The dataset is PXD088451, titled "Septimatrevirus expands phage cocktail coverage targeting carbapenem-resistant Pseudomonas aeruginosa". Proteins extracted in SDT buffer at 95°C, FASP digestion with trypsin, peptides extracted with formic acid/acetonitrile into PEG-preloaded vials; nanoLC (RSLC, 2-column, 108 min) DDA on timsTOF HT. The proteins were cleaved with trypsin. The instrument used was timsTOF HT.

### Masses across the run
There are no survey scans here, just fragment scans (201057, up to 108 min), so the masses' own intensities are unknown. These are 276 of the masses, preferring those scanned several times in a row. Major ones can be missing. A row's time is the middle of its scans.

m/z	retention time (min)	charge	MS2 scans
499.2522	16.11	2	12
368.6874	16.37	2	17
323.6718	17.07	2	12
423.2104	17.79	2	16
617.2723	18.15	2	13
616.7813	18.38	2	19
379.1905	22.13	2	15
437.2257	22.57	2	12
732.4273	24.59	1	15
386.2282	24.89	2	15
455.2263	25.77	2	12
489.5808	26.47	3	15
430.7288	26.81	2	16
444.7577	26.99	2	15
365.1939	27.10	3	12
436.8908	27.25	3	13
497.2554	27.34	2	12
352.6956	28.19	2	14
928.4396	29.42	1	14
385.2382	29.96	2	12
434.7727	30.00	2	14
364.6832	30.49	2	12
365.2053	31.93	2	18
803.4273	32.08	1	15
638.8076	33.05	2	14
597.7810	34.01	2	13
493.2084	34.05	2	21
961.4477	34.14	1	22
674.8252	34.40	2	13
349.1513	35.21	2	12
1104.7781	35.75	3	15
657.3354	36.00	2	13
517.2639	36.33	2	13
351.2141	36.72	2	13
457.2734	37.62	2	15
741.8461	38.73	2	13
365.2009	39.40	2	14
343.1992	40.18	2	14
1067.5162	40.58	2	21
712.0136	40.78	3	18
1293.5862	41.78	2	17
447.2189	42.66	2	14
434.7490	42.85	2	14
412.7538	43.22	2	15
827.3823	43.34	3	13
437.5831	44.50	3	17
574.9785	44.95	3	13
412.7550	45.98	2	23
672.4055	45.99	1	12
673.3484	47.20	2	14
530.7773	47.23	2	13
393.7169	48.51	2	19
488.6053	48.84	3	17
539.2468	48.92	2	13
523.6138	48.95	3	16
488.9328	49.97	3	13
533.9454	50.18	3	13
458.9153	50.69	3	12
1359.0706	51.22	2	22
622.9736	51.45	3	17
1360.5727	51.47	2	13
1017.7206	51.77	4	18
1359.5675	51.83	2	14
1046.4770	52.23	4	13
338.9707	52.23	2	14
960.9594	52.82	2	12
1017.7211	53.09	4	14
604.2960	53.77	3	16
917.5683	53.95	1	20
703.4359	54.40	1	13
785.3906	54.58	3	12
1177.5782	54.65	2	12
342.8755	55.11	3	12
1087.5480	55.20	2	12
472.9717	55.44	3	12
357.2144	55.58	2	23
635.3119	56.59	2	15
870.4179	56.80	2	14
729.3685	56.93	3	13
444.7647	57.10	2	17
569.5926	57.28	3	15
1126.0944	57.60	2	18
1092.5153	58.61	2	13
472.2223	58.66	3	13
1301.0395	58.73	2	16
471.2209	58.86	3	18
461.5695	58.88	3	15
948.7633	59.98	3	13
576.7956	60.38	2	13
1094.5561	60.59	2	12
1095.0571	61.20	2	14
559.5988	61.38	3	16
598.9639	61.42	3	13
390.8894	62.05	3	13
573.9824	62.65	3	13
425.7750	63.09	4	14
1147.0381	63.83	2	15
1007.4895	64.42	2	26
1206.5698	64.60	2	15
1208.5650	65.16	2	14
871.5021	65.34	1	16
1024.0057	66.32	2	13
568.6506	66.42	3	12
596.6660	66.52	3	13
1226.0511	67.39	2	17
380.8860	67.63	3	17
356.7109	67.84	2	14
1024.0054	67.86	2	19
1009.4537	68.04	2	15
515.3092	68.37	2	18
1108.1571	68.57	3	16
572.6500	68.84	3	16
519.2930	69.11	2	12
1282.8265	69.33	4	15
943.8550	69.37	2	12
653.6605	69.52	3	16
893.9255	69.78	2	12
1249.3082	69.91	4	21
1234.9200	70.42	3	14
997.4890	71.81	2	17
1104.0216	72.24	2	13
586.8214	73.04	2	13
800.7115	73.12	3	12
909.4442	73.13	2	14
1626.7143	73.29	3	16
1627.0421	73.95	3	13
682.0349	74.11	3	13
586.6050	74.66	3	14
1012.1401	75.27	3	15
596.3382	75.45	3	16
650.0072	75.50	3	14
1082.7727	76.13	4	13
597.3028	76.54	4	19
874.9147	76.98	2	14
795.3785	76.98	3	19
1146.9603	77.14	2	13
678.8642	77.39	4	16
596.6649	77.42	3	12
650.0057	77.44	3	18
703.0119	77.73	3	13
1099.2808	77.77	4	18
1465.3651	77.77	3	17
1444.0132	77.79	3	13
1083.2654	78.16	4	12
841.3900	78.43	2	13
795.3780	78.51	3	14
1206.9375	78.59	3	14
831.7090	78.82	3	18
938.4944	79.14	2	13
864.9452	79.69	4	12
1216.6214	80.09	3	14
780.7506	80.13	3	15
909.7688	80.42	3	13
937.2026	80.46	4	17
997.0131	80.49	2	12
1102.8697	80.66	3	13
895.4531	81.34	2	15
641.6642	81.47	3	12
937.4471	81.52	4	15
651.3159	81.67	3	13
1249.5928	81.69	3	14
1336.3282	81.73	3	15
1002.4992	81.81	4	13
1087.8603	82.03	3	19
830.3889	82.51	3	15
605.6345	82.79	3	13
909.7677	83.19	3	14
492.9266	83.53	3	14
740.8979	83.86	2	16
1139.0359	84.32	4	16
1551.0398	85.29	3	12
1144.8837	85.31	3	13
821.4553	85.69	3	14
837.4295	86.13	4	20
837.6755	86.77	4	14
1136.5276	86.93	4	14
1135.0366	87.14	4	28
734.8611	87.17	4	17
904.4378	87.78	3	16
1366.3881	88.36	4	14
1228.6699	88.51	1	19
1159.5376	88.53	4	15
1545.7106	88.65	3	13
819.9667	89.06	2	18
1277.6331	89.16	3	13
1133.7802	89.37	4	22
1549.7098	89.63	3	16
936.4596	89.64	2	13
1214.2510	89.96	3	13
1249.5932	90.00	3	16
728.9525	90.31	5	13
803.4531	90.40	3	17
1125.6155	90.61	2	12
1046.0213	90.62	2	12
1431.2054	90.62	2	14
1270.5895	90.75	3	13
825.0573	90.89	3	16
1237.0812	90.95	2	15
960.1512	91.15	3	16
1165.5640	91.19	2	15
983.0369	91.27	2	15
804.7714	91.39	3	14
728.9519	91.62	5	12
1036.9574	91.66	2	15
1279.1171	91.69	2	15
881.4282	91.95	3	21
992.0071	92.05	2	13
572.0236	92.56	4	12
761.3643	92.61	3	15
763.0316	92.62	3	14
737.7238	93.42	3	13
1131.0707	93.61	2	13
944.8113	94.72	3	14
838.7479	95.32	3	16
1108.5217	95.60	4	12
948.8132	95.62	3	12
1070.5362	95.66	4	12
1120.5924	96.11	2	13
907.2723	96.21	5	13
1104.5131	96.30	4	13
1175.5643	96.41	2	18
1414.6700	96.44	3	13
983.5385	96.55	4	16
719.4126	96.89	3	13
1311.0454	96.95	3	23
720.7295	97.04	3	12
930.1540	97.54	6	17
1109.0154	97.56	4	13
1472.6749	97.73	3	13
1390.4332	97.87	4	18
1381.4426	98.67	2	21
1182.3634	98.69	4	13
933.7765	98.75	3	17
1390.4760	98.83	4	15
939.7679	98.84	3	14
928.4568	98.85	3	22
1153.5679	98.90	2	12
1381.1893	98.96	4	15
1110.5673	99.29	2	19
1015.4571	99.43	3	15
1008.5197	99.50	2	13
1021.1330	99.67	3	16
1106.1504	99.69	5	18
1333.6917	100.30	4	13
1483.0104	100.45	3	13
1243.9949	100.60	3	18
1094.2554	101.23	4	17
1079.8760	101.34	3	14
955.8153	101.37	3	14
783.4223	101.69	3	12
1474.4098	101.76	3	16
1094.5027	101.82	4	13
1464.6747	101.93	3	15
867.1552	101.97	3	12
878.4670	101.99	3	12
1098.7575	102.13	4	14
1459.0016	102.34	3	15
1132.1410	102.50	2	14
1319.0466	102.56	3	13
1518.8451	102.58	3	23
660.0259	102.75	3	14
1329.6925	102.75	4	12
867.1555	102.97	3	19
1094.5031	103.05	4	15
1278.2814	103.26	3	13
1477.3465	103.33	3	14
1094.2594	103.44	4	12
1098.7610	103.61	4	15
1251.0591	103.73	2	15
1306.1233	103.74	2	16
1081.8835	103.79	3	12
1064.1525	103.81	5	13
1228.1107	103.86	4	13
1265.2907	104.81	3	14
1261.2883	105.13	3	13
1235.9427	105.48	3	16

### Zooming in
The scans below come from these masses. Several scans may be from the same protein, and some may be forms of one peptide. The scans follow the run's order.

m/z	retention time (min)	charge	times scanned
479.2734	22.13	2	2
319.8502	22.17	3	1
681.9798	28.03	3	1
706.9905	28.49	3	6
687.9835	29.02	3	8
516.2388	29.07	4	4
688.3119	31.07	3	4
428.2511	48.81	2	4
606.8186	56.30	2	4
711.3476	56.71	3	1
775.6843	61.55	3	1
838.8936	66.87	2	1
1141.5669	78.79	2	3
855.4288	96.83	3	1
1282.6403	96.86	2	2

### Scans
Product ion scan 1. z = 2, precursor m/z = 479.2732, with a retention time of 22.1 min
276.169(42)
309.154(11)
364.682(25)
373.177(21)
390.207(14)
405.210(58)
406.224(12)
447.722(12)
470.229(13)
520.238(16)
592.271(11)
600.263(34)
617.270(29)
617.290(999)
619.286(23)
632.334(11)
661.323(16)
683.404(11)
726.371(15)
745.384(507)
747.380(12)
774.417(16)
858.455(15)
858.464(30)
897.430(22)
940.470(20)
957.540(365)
Candidate sequences:
1) VIKPDETR [firm]
Peak annotations: y(2) (276.169), y(5)++ (309.154), y(6)-NH3++ (364.682), y(3) (405.210), internal KPDE (470.229), y(4) (520.238), y(5)-NH3 (600.263), y(5) (617.290), y(6) (745.384), y(7) (858.464), prec (957.540)

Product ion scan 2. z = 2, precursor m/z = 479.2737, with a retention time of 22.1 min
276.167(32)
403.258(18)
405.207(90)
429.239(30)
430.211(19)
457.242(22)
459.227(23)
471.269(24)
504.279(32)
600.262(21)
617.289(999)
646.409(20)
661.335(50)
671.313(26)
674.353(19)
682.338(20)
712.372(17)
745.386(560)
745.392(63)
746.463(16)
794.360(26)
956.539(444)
Same precursor as scan 1 and at about the same time. Shared peaks include that scan's y(2), y(3), y(5) and y(6).
Candidate sequences:
1) VIKPDETR [good]
Peak annotations: y(2) (276.167), y(3) (405.207), y(5)-NH3 (600.262), y(5) (617.289), y(6) (745.386)

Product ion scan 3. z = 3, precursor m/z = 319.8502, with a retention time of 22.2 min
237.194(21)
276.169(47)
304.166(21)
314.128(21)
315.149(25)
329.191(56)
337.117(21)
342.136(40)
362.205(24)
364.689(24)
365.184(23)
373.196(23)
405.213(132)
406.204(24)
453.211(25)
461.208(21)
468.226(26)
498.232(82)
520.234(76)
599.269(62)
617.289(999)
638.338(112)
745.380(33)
Same neutral mass as scan 1, in a different charge state and at about the same time. The peaks in common include scan 1's y(2), y(3), y(4), y(5) and y(6).
Candidate sequences:
1) VIKPDETR [firm]
Peak annotations: y(2) (276.169), y(6)-NH3++ (364.689), y(6)++ (373.196), y(3) (405.213), y(4) (520.234), y(5)-H2O (599.269), y(5) (617.289), y(6) (745.380)

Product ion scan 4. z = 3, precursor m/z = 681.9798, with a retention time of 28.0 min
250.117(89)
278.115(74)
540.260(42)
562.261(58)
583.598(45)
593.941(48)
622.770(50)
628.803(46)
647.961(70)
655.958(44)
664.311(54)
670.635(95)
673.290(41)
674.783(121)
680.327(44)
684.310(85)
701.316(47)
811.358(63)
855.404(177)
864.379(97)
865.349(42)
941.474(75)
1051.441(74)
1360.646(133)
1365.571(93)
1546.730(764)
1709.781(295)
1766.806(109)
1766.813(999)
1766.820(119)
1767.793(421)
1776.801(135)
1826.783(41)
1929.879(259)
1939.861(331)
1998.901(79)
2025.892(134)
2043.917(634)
Candidate sequences:
1) NYGYGED(-18.01)GKHHETNLEAK [speculative]
2) NYGYGE(-18.01)DGKHHETNLEAK [speculative]
Positional isomers that this scan does not fully resolve.
Peak annotations for the first candidate: a(2) (250.117), b(2) (278.115), y(15)++ (855.404), y(8) (941.474), y(14) (1546.730), y(15) (1709.781), y(16) (1766.806), b(16) (1826.783), y(17) (1929.879), prec (2043.917)

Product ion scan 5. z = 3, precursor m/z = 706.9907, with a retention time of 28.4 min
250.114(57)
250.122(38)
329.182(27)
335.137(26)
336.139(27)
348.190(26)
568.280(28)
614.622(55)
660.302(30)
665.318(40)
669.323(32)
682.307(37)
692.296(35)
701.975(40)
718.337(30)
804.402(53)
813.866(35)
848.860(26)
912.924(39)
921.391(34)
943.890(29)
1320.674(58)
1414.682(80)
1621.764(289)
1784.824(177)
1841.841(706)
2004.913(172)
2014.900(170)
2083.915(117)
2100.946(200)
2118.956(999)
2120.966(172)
Candidate sequences:
1) NYGYGEDGKH(+57.02)HETNLEAK [speculative]
2) NYGYGEDGKHH(+57.02)ETNLEAK [speculative]
Positional isomers that this scan does not fully resolve.
Peak annotations for the first candidate: a(2) (250.122), y(3)-H2O (329.182), b(3) (335.137), y(9)++ (568.280), y(16)+++ (614.622), y(7) (804.402), y(16)-NH3++ (912.924), y(11) (1320.674), y(14) (1621.764), y(15) (1784.824), y(16) (1841.841), y(17) (2004.913), prec (2118.956)

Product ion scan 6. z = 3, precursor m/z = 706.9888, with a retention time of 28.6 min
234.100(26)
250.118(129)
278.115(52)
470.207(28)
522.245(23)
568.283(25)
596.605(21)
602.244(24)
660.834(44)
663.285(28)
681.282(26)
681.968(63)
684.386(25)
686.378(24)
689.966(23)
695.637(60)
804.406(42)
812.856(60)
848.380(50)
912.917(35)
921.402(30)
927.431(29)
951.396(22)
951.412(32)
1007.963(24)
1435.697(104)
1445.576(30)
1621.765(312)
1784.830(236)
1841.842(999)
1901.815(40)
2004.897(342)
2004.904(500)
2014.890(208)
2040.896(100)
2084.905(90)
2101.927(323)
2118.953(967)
Candidate sequences:
1) NYGYGEDGKH(+57.02)HETNLEAK [speculative]
2) NYGYGEDGKHH(+57.02)ETNLEAK [speculative]
3) NYGYGEDGK(+57.02)HHETNLEAK [speculative]
Positional isomers that this scan does not fully resolve.
Peak annotations for the first candidate: a(2) (250.118), b(2) (278.115), y(9)++ (568.283), y(11)++ (660.834), y(7) (804.406), y(16)-NH3++ (912.917), b(16)++ (951.412), y(12) (1435.697), y(14) (1621.765), y(15) (1784.830), y(16) (1841.842), b(16) (1901.815), y(17) (2004.904), prec (2118.953)

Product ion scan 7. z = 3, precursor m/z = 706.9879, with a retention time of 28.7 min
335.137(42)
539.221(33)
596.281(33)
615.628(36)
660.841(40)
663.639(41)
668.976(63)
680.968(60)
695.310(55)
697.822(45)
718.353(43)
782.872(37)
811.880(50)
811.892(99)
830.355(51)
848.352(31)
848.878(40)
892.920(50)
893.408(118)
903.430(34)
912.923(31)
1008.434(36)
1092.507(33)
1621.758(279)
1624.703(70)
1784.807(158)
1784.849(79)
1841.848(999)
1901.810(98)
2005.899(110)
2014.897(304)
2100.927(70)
Candidate sequences:
1) NYGYGEDGK(+57.02)HHETNLEAK [speculative]
2) NYGYGEDGKH(+57.02)HETNLEAK [speculative]
3) NYGYGEDGKHH(+57.02)ETNLEAK [speculative]
Positional isomers that this scan does not fully resolve.
Peak annotations for the first candidate: b(3) (335.137), y(11)++ (660.841), y(17)+++ (668.976), y(12)++ (718.353), y(13)++ (782.872), b(14)++ (830.355), y(15)++ (892.920), y(16)-NH3++ (912.923), y(14) (1621.758), y(15) (1784.807), y(16) (1841.848), b(16) (1901.810)

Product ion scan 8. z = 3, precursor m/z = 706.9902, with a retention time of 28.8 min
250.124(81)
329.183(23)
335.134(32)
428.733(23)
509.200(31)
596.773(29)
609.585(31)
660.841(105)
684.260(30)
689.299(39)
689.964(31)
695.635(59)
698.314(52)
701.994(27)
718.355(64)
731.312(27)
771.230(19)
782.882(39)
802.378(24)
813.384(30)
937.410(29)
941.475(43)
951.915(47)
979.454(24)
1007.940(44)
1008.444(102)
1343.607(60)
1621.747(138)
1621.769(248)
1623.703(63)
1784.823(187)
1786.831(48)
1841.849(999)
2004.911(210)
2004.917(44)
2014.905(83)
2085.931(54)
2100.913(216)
Candidate sequences:
1) NYGYGEDGK(+57.02)HHETNLEAK [speculative]
2) NYGYGEDGKH(+57.02)HETNLEAK [speculative]
Positional isomers that this scan does not fully resolve.
Peak annotations for the first candidate: y(3)-H2O (329.183), b(3) (335.134), y(11)++ (660.841), b(6) (684.260), y(12)++ (718.355), y(13)++ (782.882), y(14)-H2O++ (802.378), y(8) (941.475), y(14) (1621.747), y(15) (1784.823), y(16) (1841.849), y(17) (2004.911)

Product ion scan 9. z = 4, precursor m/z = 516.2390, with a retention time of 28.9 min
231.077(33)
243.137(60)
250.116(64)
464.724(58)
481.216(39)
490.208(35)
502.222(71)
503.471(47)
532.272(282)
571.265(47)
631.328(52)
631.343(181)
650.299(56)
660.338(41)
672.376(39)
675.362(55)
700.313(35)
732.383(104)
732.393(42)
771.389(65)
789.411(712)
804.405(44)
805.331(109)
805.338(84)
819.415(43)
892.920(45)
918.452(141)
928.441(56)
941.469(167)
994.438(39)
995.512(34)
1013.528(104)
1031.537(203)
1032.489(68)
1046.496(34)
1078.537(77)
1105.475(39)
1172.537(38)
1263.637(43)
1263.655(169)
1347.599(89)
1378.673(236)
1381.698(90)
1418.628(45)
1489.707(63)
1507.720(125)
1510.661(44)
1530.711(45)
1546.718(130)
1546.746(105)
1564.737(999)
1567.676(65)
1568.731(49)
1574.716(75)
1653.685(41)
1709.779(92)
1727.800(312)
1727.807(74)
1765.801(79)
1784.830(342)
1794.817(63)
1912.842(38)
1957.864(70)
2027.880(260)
Candidate sequences:
1) NYGYGEDGKHHETNLEAK [firm]
Peak annotations: a(2) (250.116), y(6) (675.362), y(7) (804.405), y(16)++ (892.920), y(8) (941.469), y(9) (1078.537), y(11) (1263.637), y(12) (1378.673), y(13)-H2O (1489.707), y(13) (1507.720), y(14)-H2O (1546.718), y(14) (1564.737), y(15)-H2O (1709.779), y(15) (1727.800), y(16) (1784.830)

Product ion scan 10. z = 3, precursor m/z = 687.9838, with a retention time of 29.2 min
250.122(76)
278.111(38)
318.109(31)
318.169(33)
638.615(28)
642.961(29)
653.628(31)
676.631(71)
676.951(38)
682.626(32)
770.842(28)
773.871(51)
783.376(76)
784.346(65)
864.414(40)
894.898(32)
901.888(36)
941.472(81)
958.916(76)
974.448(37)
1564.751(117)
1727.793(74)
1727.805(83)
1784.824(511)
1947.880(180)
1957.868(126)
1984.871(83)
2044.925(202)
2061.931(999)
The same neutral mass as scan 9, in a different charge state and at about the same time. The peaks in common include that scan's y(8), y(14), y(15) and y(16).
Candidate sequences:
1) NYGYGEDGKHHETNLEAK [good]
Peak annotations: a(2) (250.122), b(2) (278.111), b(3)-NH3 (318.109), y(14)-H2O++ (773.871), y(15)++ (864.414), y(8) (941.472), y(17)++ (974.448), y(14) (1564.751), y(15) (1727.793), y(16) (1784.824), y(17) (1947.880), prec (2061.931)

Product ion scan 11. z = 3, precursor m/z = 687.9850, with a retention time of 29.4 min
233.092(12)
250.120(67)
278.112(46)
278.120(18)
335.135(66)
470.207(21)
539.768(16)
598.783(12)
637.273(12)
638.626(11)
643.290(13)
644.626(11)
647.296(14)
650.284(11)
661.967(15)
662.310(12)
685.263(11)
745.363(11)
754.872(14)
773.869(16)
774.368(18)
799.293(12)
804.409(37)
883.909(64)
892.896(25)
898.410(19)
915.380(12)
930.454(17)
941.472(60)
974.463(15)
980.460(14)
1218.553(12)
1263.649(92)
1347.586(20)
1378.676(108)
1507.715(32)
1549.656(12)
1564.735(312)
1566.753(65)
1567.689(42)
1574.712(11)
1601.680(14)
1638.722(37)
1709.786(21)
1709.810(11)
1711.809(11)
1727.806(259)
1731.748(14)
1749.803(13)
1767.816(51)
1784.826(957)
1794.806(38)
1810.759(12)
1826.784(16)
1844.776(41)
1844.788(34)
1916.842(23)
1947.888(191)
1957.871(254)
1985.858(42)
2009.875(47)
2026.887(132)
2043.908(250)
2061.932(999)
Same precursor as scan 10 and at about the same time. The peaks in common include scan 10's b(2), y(8), y(14), y(15), y(16) and y(17).
Candidate sequences:
1) NYGYGEDGKHHETNLEAK [firm]
Peak annotations: a(2) (250.120), b(2) (278.112), b(3) (335.135), y(9)++ (539.768), y(13)-H2O++ (745.363), y(14)-H2O++ (773.869), y(14)-NH3++ (774.368), b(7) (799.293), y(7) (804.409), y(16)-H2O++ (883.909), y(8) (941.472), y(11) (1263.649), y(12) (1378.676), y(13) (1507.715), y(14) (1564.735), y(15)-H2O (1709.786), y(15) (1727.806), y(16)-NH3 (1767.816), y(16) (1784.826), b(16)-H2O (1826.784), b(16) (1844.788), y(17) (1947.888), prec (2061.932)

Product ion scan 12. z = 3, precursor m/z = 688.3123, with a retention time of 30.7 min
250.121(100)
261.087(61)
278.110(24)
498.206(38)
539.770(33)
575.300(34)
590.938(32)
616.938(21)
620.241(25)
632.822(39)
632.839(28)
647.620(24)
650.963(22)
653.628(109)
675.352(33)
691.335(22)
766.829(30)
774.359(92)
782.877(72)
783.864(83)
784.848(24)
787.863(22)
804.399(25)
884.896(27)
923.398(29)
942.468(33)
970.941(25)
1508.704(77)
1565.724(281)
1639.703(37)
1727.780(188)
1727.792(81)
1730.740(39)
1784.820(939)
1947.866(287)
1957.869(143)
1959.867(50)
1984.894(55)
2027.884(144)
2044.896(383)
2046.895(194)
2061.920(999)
Relative to scan 11, this peptide measures about 0.98 Da heavier. Recurring here: that scan's b(2). Shifted by that mass: scan 11's y(8) to 942.468, y(13) to 1508.704, y(14) to 1565.724.
Candidate sequences:
1) NYGYGEDGKHHETN(+0.98)LEAK [fair]
Peak annotations: a(2) (250.121), b(2)-NH3 (261.087), b(2) (278.110), b(4) (498.206), y(5) (575.300), y(11)++ (632.822), y(14)-H2O++ (774.359), y(16)-NH3++ (884.896), b(16)++ (923.398), y(8) (942.468), y(13) (1508.704), y(14) (1565.724)

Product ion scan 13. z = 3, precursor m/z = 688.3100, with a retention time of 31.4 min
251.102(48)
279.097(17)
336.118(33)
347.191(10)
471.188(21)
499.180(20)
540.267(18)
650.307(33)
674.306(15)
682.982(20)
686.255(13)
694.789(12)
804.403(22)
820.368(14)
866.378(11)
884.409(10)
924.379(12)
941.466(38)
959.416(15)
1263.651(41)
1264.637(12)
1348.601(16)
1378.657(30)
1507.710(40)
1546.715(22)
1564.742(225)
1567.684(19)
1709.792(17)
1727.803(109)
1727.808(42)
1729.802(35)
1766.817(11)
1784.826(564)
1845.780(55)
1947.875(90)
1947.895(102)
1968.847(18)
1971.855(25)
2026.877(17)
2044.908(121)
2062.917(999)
Against scan 11, this peptide measures about 0.97 Da heavier. The peaks in common include scan 11's y(8), y(11), y(12), y(13), y(14), y(15), y(16) and y(17). Shifted by that mass: scan 11's b(3) to 336.118, b(16) to 1845.780.
Candidate sequences:
1) N(+0.98)YGYGEDGKHHETNLEAK [firm]
Peak annotations: a(2) (251.102), b(2) (279.097), b(3) (336.118), y(3) (347.191), a(4) (471.188), b(4) (499.180), b(12)-NH3++ (686.255), b(12)++ (694.789), y(7) (804.403), y(16)-NH3++ (884.409), y(8) (941.466), y(11) (1263.651), y(12) (1378.657), y(13) (1507.710), y(14)-H2O (1546.715), y(14) (1564.742), y(15)-H2O (1709.792), y(15) (1727.803), y(16)-H2O (1766.817), y(16) (1784.826), b(16) (1845.780), y(17) (1947.875), prec (2062.917)

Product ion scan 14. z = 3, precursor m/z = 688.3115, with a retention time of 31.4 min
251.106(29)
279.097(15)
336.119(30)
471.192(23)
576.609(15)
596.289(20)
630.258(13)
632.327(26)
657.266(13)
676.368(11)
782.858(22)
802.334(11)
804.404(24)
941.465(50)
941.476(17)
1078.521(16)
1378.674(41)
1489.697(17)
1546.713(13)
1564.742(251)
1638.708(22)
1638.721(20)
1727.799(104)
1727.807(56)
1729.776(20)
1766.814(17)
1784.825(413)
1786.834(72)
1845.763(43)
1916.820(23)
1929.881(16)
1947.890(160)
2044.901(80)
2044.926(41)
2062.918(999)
Same precursor as scan 13 and at about the same time. Recurring here: scan 13's b(16), y(7), y(8), y(12), y(14), y(15), y(16) and y(17).
Candidate sequences:
1) N(+0.98)YGYGEDGKHHETNLEAK [good]
Peak annotations: a(2) (251.106), b(2) (279.097), b(3) (336.119), y(15)+++ (576.609), b(11)++ (630.258), y(11)++ (632.327), y(14)++ (782.858), b(14)++ (802.334), y(7) (804.404), y(8) (941.465), y(9) (1078.521), y(12) (1378.674), y(13)-H2O (1489.697), y(14)-H2O (1546.713), y(14) (1564.742), y(15) (1727.799), y(16)-H2O (1766.814), y(16) (1784.825), b(16) (1845.763), b(17) (1916.820), y(17)-H2O (1929.881), y(17) (1947.890), prec (2062.918)

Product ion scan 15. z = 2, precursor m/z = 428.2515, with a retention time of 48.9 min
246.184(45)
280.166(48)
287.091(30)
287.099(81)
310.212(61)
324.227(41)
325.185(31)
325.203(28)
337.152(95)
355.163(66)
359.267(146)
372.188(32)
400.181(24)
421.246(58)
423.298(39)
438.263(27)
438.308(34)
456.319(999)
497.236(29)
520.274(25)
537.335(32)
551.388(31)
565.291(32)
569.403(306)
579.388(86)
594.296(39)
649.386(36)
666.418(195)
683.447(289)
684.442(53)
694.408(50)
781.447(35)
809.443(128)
Candidate sequences:
1) GDNLPLVK [firm]
Peak annotations: y(2) (246.184), b(3) (287.099), internal PLV (310.212), internal LPL (324.227), internal NLP (325.185), y(3) (359.267), a(4) (372.188), b(4) (400.181), internal LPLV (423.298), y(4)-H2O (438.308), y(4) (456.319), b(5) (497.236), y(5) (569.403), y(6)-NH3 (666.418), y(6) (683.447), y(7)-NH3 (781.447)

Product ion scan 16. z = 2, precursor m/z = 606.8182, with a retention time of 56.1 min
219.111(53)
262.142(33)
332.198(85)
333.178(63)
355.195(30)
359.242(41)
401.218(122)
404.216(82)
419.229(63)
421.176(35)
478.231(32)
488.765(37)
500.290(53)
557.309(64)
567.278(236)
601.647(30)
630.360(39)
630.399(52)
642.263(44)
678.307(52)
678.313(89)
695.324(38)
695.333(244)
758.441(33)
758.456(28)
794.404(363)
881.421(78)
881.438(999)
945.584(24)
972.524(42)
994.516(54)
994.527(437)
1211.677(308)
Candidate sequences:
1) AFISVQYAADK [firm]
Peak annotations: b(2) (219.111), y(2) (262.142), b(3) (332.198), y(3) (333.178), b(4)-H2O (401.218), y(4) (404.216), b(4) (419.229), internal SVQY (478.231), y(9)-H2O++ (488.765), b(5)-H2O (500.290), y(5) (567.278), y(6)-NH3 (678.307), y(6) (695.333), y(7) (794.404), y(8) (881.438), y(9) (994.516)

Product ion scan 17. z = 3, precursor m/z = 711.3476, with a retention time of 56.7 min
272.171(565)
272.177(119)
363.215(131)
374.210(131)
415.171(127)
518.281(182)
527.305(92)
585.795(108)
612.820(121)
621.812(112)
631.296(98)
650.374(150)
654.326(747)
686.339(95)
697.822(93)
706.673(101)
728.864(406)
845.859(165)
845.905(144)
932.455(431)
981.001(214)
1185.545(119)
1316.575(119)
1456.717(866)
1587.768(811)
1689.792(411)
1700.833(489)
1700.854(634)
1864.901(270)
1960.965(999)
Candidate sequences:
1) GNPYLMSQAEQDAALRDPR [good]
Peak annotations: y(2) (272.171), internal PYL (374.210), y(10)++ (585.795), y(17)+++ (654.326), y(13)++ (728.864), y(16)++ (932.455), b(12)-H2O (1316.575), y(13) (1456.717), y(14) (1587.768), y(15) (1700.833), y(17) (1960.965)

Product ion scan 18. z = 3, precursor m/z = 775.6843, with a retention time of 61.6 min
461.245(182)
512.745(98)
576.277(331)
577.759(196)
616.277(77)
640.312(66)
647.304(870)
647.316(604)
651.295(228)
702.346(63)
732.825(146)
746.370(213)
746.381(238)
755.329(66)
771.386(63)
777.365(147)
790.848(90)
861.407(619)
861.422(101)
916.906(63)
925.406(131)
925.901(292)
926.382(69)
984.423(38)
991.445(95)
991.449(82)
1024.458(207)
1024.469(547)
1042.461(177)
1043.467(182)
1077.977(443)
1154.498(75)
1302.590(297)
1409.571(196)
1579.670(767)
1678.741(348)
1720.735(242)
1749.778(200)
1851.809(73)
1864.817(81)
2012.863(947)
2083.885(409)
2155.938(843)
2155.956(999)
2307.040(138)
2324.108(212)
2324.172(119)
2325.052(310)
Candidate sequences:
1) AVAAYEDRDYFYDVADQGTR [firm]
Peak annotations: y(4) (461.245), y(9)++ (512.745), y(5) (576.277), b(10)++ (577.759), y(6) (647.316), b(11)++ (651.295), b(12)++ (732.825), y(7) (746.381), y(8) (861.407), y(15)++ (925.406), b(9) (991.449), y(9) (1024.469), y(17)++ (1042.461), y(18)++ (1077.977), b(10) (1154.498), b(13) (1579.670), b(14) (1678.741), b(15) (1749.778), b(16) (1864.817), y(16) (2012.863), y(17) (2083.885), prec (2325.052)

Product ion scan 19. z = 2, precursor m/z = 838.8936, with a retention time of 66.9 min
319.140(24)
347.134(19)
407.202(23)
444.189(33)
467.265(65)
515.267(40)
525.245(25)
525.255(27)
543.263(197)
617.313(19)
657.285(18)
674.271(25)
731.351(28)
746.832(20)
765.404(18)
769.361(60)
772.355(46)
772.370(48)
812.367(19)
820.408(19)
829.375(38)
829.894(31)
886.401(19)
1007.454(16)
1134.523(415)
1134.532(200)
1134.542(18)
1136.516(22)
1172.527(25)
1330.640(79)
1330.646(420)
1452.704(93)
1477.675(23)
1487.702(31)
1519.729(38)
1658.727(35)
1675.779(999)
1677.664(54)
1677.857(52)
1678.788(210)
Candidate sequences:
1) SAGMPVPEAGPEFMTR [good]
Peak annotations: b(4) (347.134), y(3) (407.202), b(5) (444.189), a(6) (515.267), b(6)-H2O (525.245), b(6) (543.263), y(13)++ (731.351), b(8) (769.361), prec-H2O++ (829.894), y(10) (1134.523), y(12) (1330.646)

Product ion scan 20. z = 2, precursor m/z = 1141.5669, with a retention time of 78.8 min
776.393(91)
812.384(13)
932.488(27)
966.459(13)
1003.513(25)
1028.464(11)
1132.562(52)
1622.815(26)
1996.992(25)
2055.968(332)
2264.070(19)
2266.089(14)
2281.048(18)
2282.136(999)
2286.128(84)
Candidate sequences:
1) LIPSDDNGPGAIEAGVPEFIDR [good]
Peak annotations: y(6) (776.393), b(8) (812.384), y(8) (932.488), b(10) (966.459), y(9) (1003.513), y(20)++ (1028.464), y(10) (1132.562), y(20) (2055.968), prec (2282.136)

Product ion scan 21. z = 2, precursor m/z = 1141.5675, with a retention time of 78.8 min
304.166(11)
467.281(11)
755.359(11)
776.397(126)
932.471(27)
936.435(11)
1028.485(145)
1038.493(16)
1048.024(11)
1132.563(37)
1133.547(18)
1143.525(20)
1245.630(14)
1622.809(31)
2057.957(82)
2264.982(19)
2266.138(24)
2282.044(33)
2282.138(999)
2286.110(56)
The same precursor as scan 20 and at about the same time. Recurring here: scan 20's y(6), y(8), y(10) and y(20)++.
Candidate sequences:
1) LIPSDDNGPGAIEAGVPEFIDR [good]
Peak annotations: b(7) (755.359), y(6) (776.397), y(8) (932.471), y(18)++ (936.435), y(20)++ (1028.485), y(10) (1132.563), b(12)-NH3 (1133.547), y(11) (1245.630), prec (2282.138)

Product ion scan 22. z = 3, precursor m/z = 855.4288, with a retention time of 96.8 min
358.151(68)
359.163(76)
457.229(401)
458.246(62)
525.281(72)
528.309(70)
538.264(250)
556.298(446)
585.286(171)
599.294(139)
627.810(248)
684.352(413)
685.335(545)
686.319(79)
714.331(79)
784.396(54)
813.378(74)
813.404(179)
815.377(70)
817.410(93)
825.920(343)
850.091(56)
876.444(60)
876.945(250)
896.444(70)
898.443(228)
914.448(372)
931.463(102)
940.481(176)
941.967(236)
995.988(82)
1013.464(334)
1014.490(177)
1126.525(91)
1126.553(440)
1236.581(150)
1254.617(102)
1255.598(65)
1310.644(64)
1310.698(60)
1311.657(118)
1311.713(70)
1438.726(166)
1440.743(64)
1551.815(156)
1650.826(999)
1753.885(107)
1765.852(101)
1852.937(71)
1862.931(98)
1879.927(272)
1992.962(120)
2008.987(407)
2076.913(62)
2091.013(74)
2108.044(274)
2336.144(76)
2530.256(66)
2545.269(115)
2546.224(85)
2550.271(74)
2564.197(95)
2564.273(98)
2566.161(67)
Candidate sequences:
1) VEEVVQETPWLQIDNVFYEAR [firm]
Peak annotations: b(4) (457.229), internal PWLQ (525.281), y(4) (538.264), b(5) (556.298), y(10)++ (627.810), b(6) (684.352), y(5) (685.335), y(6) (784.396), b(7) (813.404), y(13)-NH3++ (817.410), y(13)++ (825.920), y(14)++ (876.444), b(8)-H2O (896.444), y(7) (898.443), b(8) (914.448), y(16)-H2O++ (995.988), y(8) (1013.464), y(9) (1126.553), y(10)-H2O (1236.581), y(10) (1254.617), b(11) (1310.644), b(12) (1438.726), b(13) (1551.815), y(13) (1650.826), b(16)-NH3 (1862.931), b(16) (1879.927), y(16) (2008.987), y(17)-NH3 (2091.013), y(17) (2108.044), y(19) (2336.144), prec (2564.273)

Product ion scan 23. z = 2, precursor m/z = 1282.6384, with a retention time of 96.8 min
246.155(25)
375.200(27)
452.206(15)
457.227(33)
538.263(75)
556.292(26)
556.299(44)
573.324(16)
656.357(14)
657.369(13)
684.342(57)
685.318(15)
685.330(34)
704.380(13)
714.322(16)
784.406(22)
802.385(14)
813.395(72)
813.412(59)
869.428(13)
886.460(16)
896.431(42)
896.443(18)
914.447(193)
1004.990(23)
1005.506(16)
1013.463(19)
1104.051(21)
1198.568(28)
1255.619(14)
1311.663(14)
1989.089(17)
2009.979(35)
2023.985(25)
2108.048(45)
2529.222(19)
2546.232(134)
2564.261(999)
The same neutral mass as scan 22, at another charge and at about the same time. The peaks in common include that scan's b(5), b(7), b(8), y(4), y(5), y(6), y(8) and y(17).
Candidate sequences:
1) VEEVVQETPWLQIDNVFYEAR [firm]
Peak annotations: y(2) (246.155), y(3) (375.200), b(4) (457.227), y(4) (538.263), b(5) (556.299), y(11)++ (684.342), y(5) (685.330), y(6) (784.406), b(7) (813.395), b(8)-H2O (896.431), b(8) (914.447), y(16)++ (1004.990), y(8) (1013.463), y(18)++ (1104.051), b(17)-NH3 (2009.979), y(17) (2108.048), prec (2564.261)

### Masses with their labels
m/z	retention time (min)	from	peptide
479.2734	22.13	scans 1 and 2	VIKPDETR
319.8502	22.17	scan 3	VIKPDETR
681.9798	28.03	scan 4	NYGYGED(-18.01)GKHHETNLEAK (only a guess)
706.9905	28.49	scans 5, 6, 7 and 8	NYGYGEDGKH(+57.02)HETNLEAK (only a guess)
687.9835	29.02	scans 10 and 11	NYGYGEDGKHHETNLEAK
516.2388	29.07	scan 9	NYGYGEDGKHHETNLEAK
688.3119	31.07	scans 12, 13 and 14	N(+0.98)YGYGEDGKHHETNLEAK
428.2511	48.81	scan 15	GDNLPLVK
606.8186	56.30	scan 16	AFISVQYAADK
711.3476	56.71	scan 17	GNPYLMSQAEQDAALRDPR
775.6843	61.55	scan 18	AVAAYEDRDYFYDVADQGTR
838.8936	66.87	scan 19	SAGMPVPEAGPEFMTR
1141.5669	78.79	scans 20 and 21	LIPSDDNGPGAIEAGVPEFIDR
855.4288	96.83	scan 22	VEEVVQETPWLQIDNVFYEAR
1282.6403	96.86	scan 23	VEEVVQETPWLQIDNVFYEAR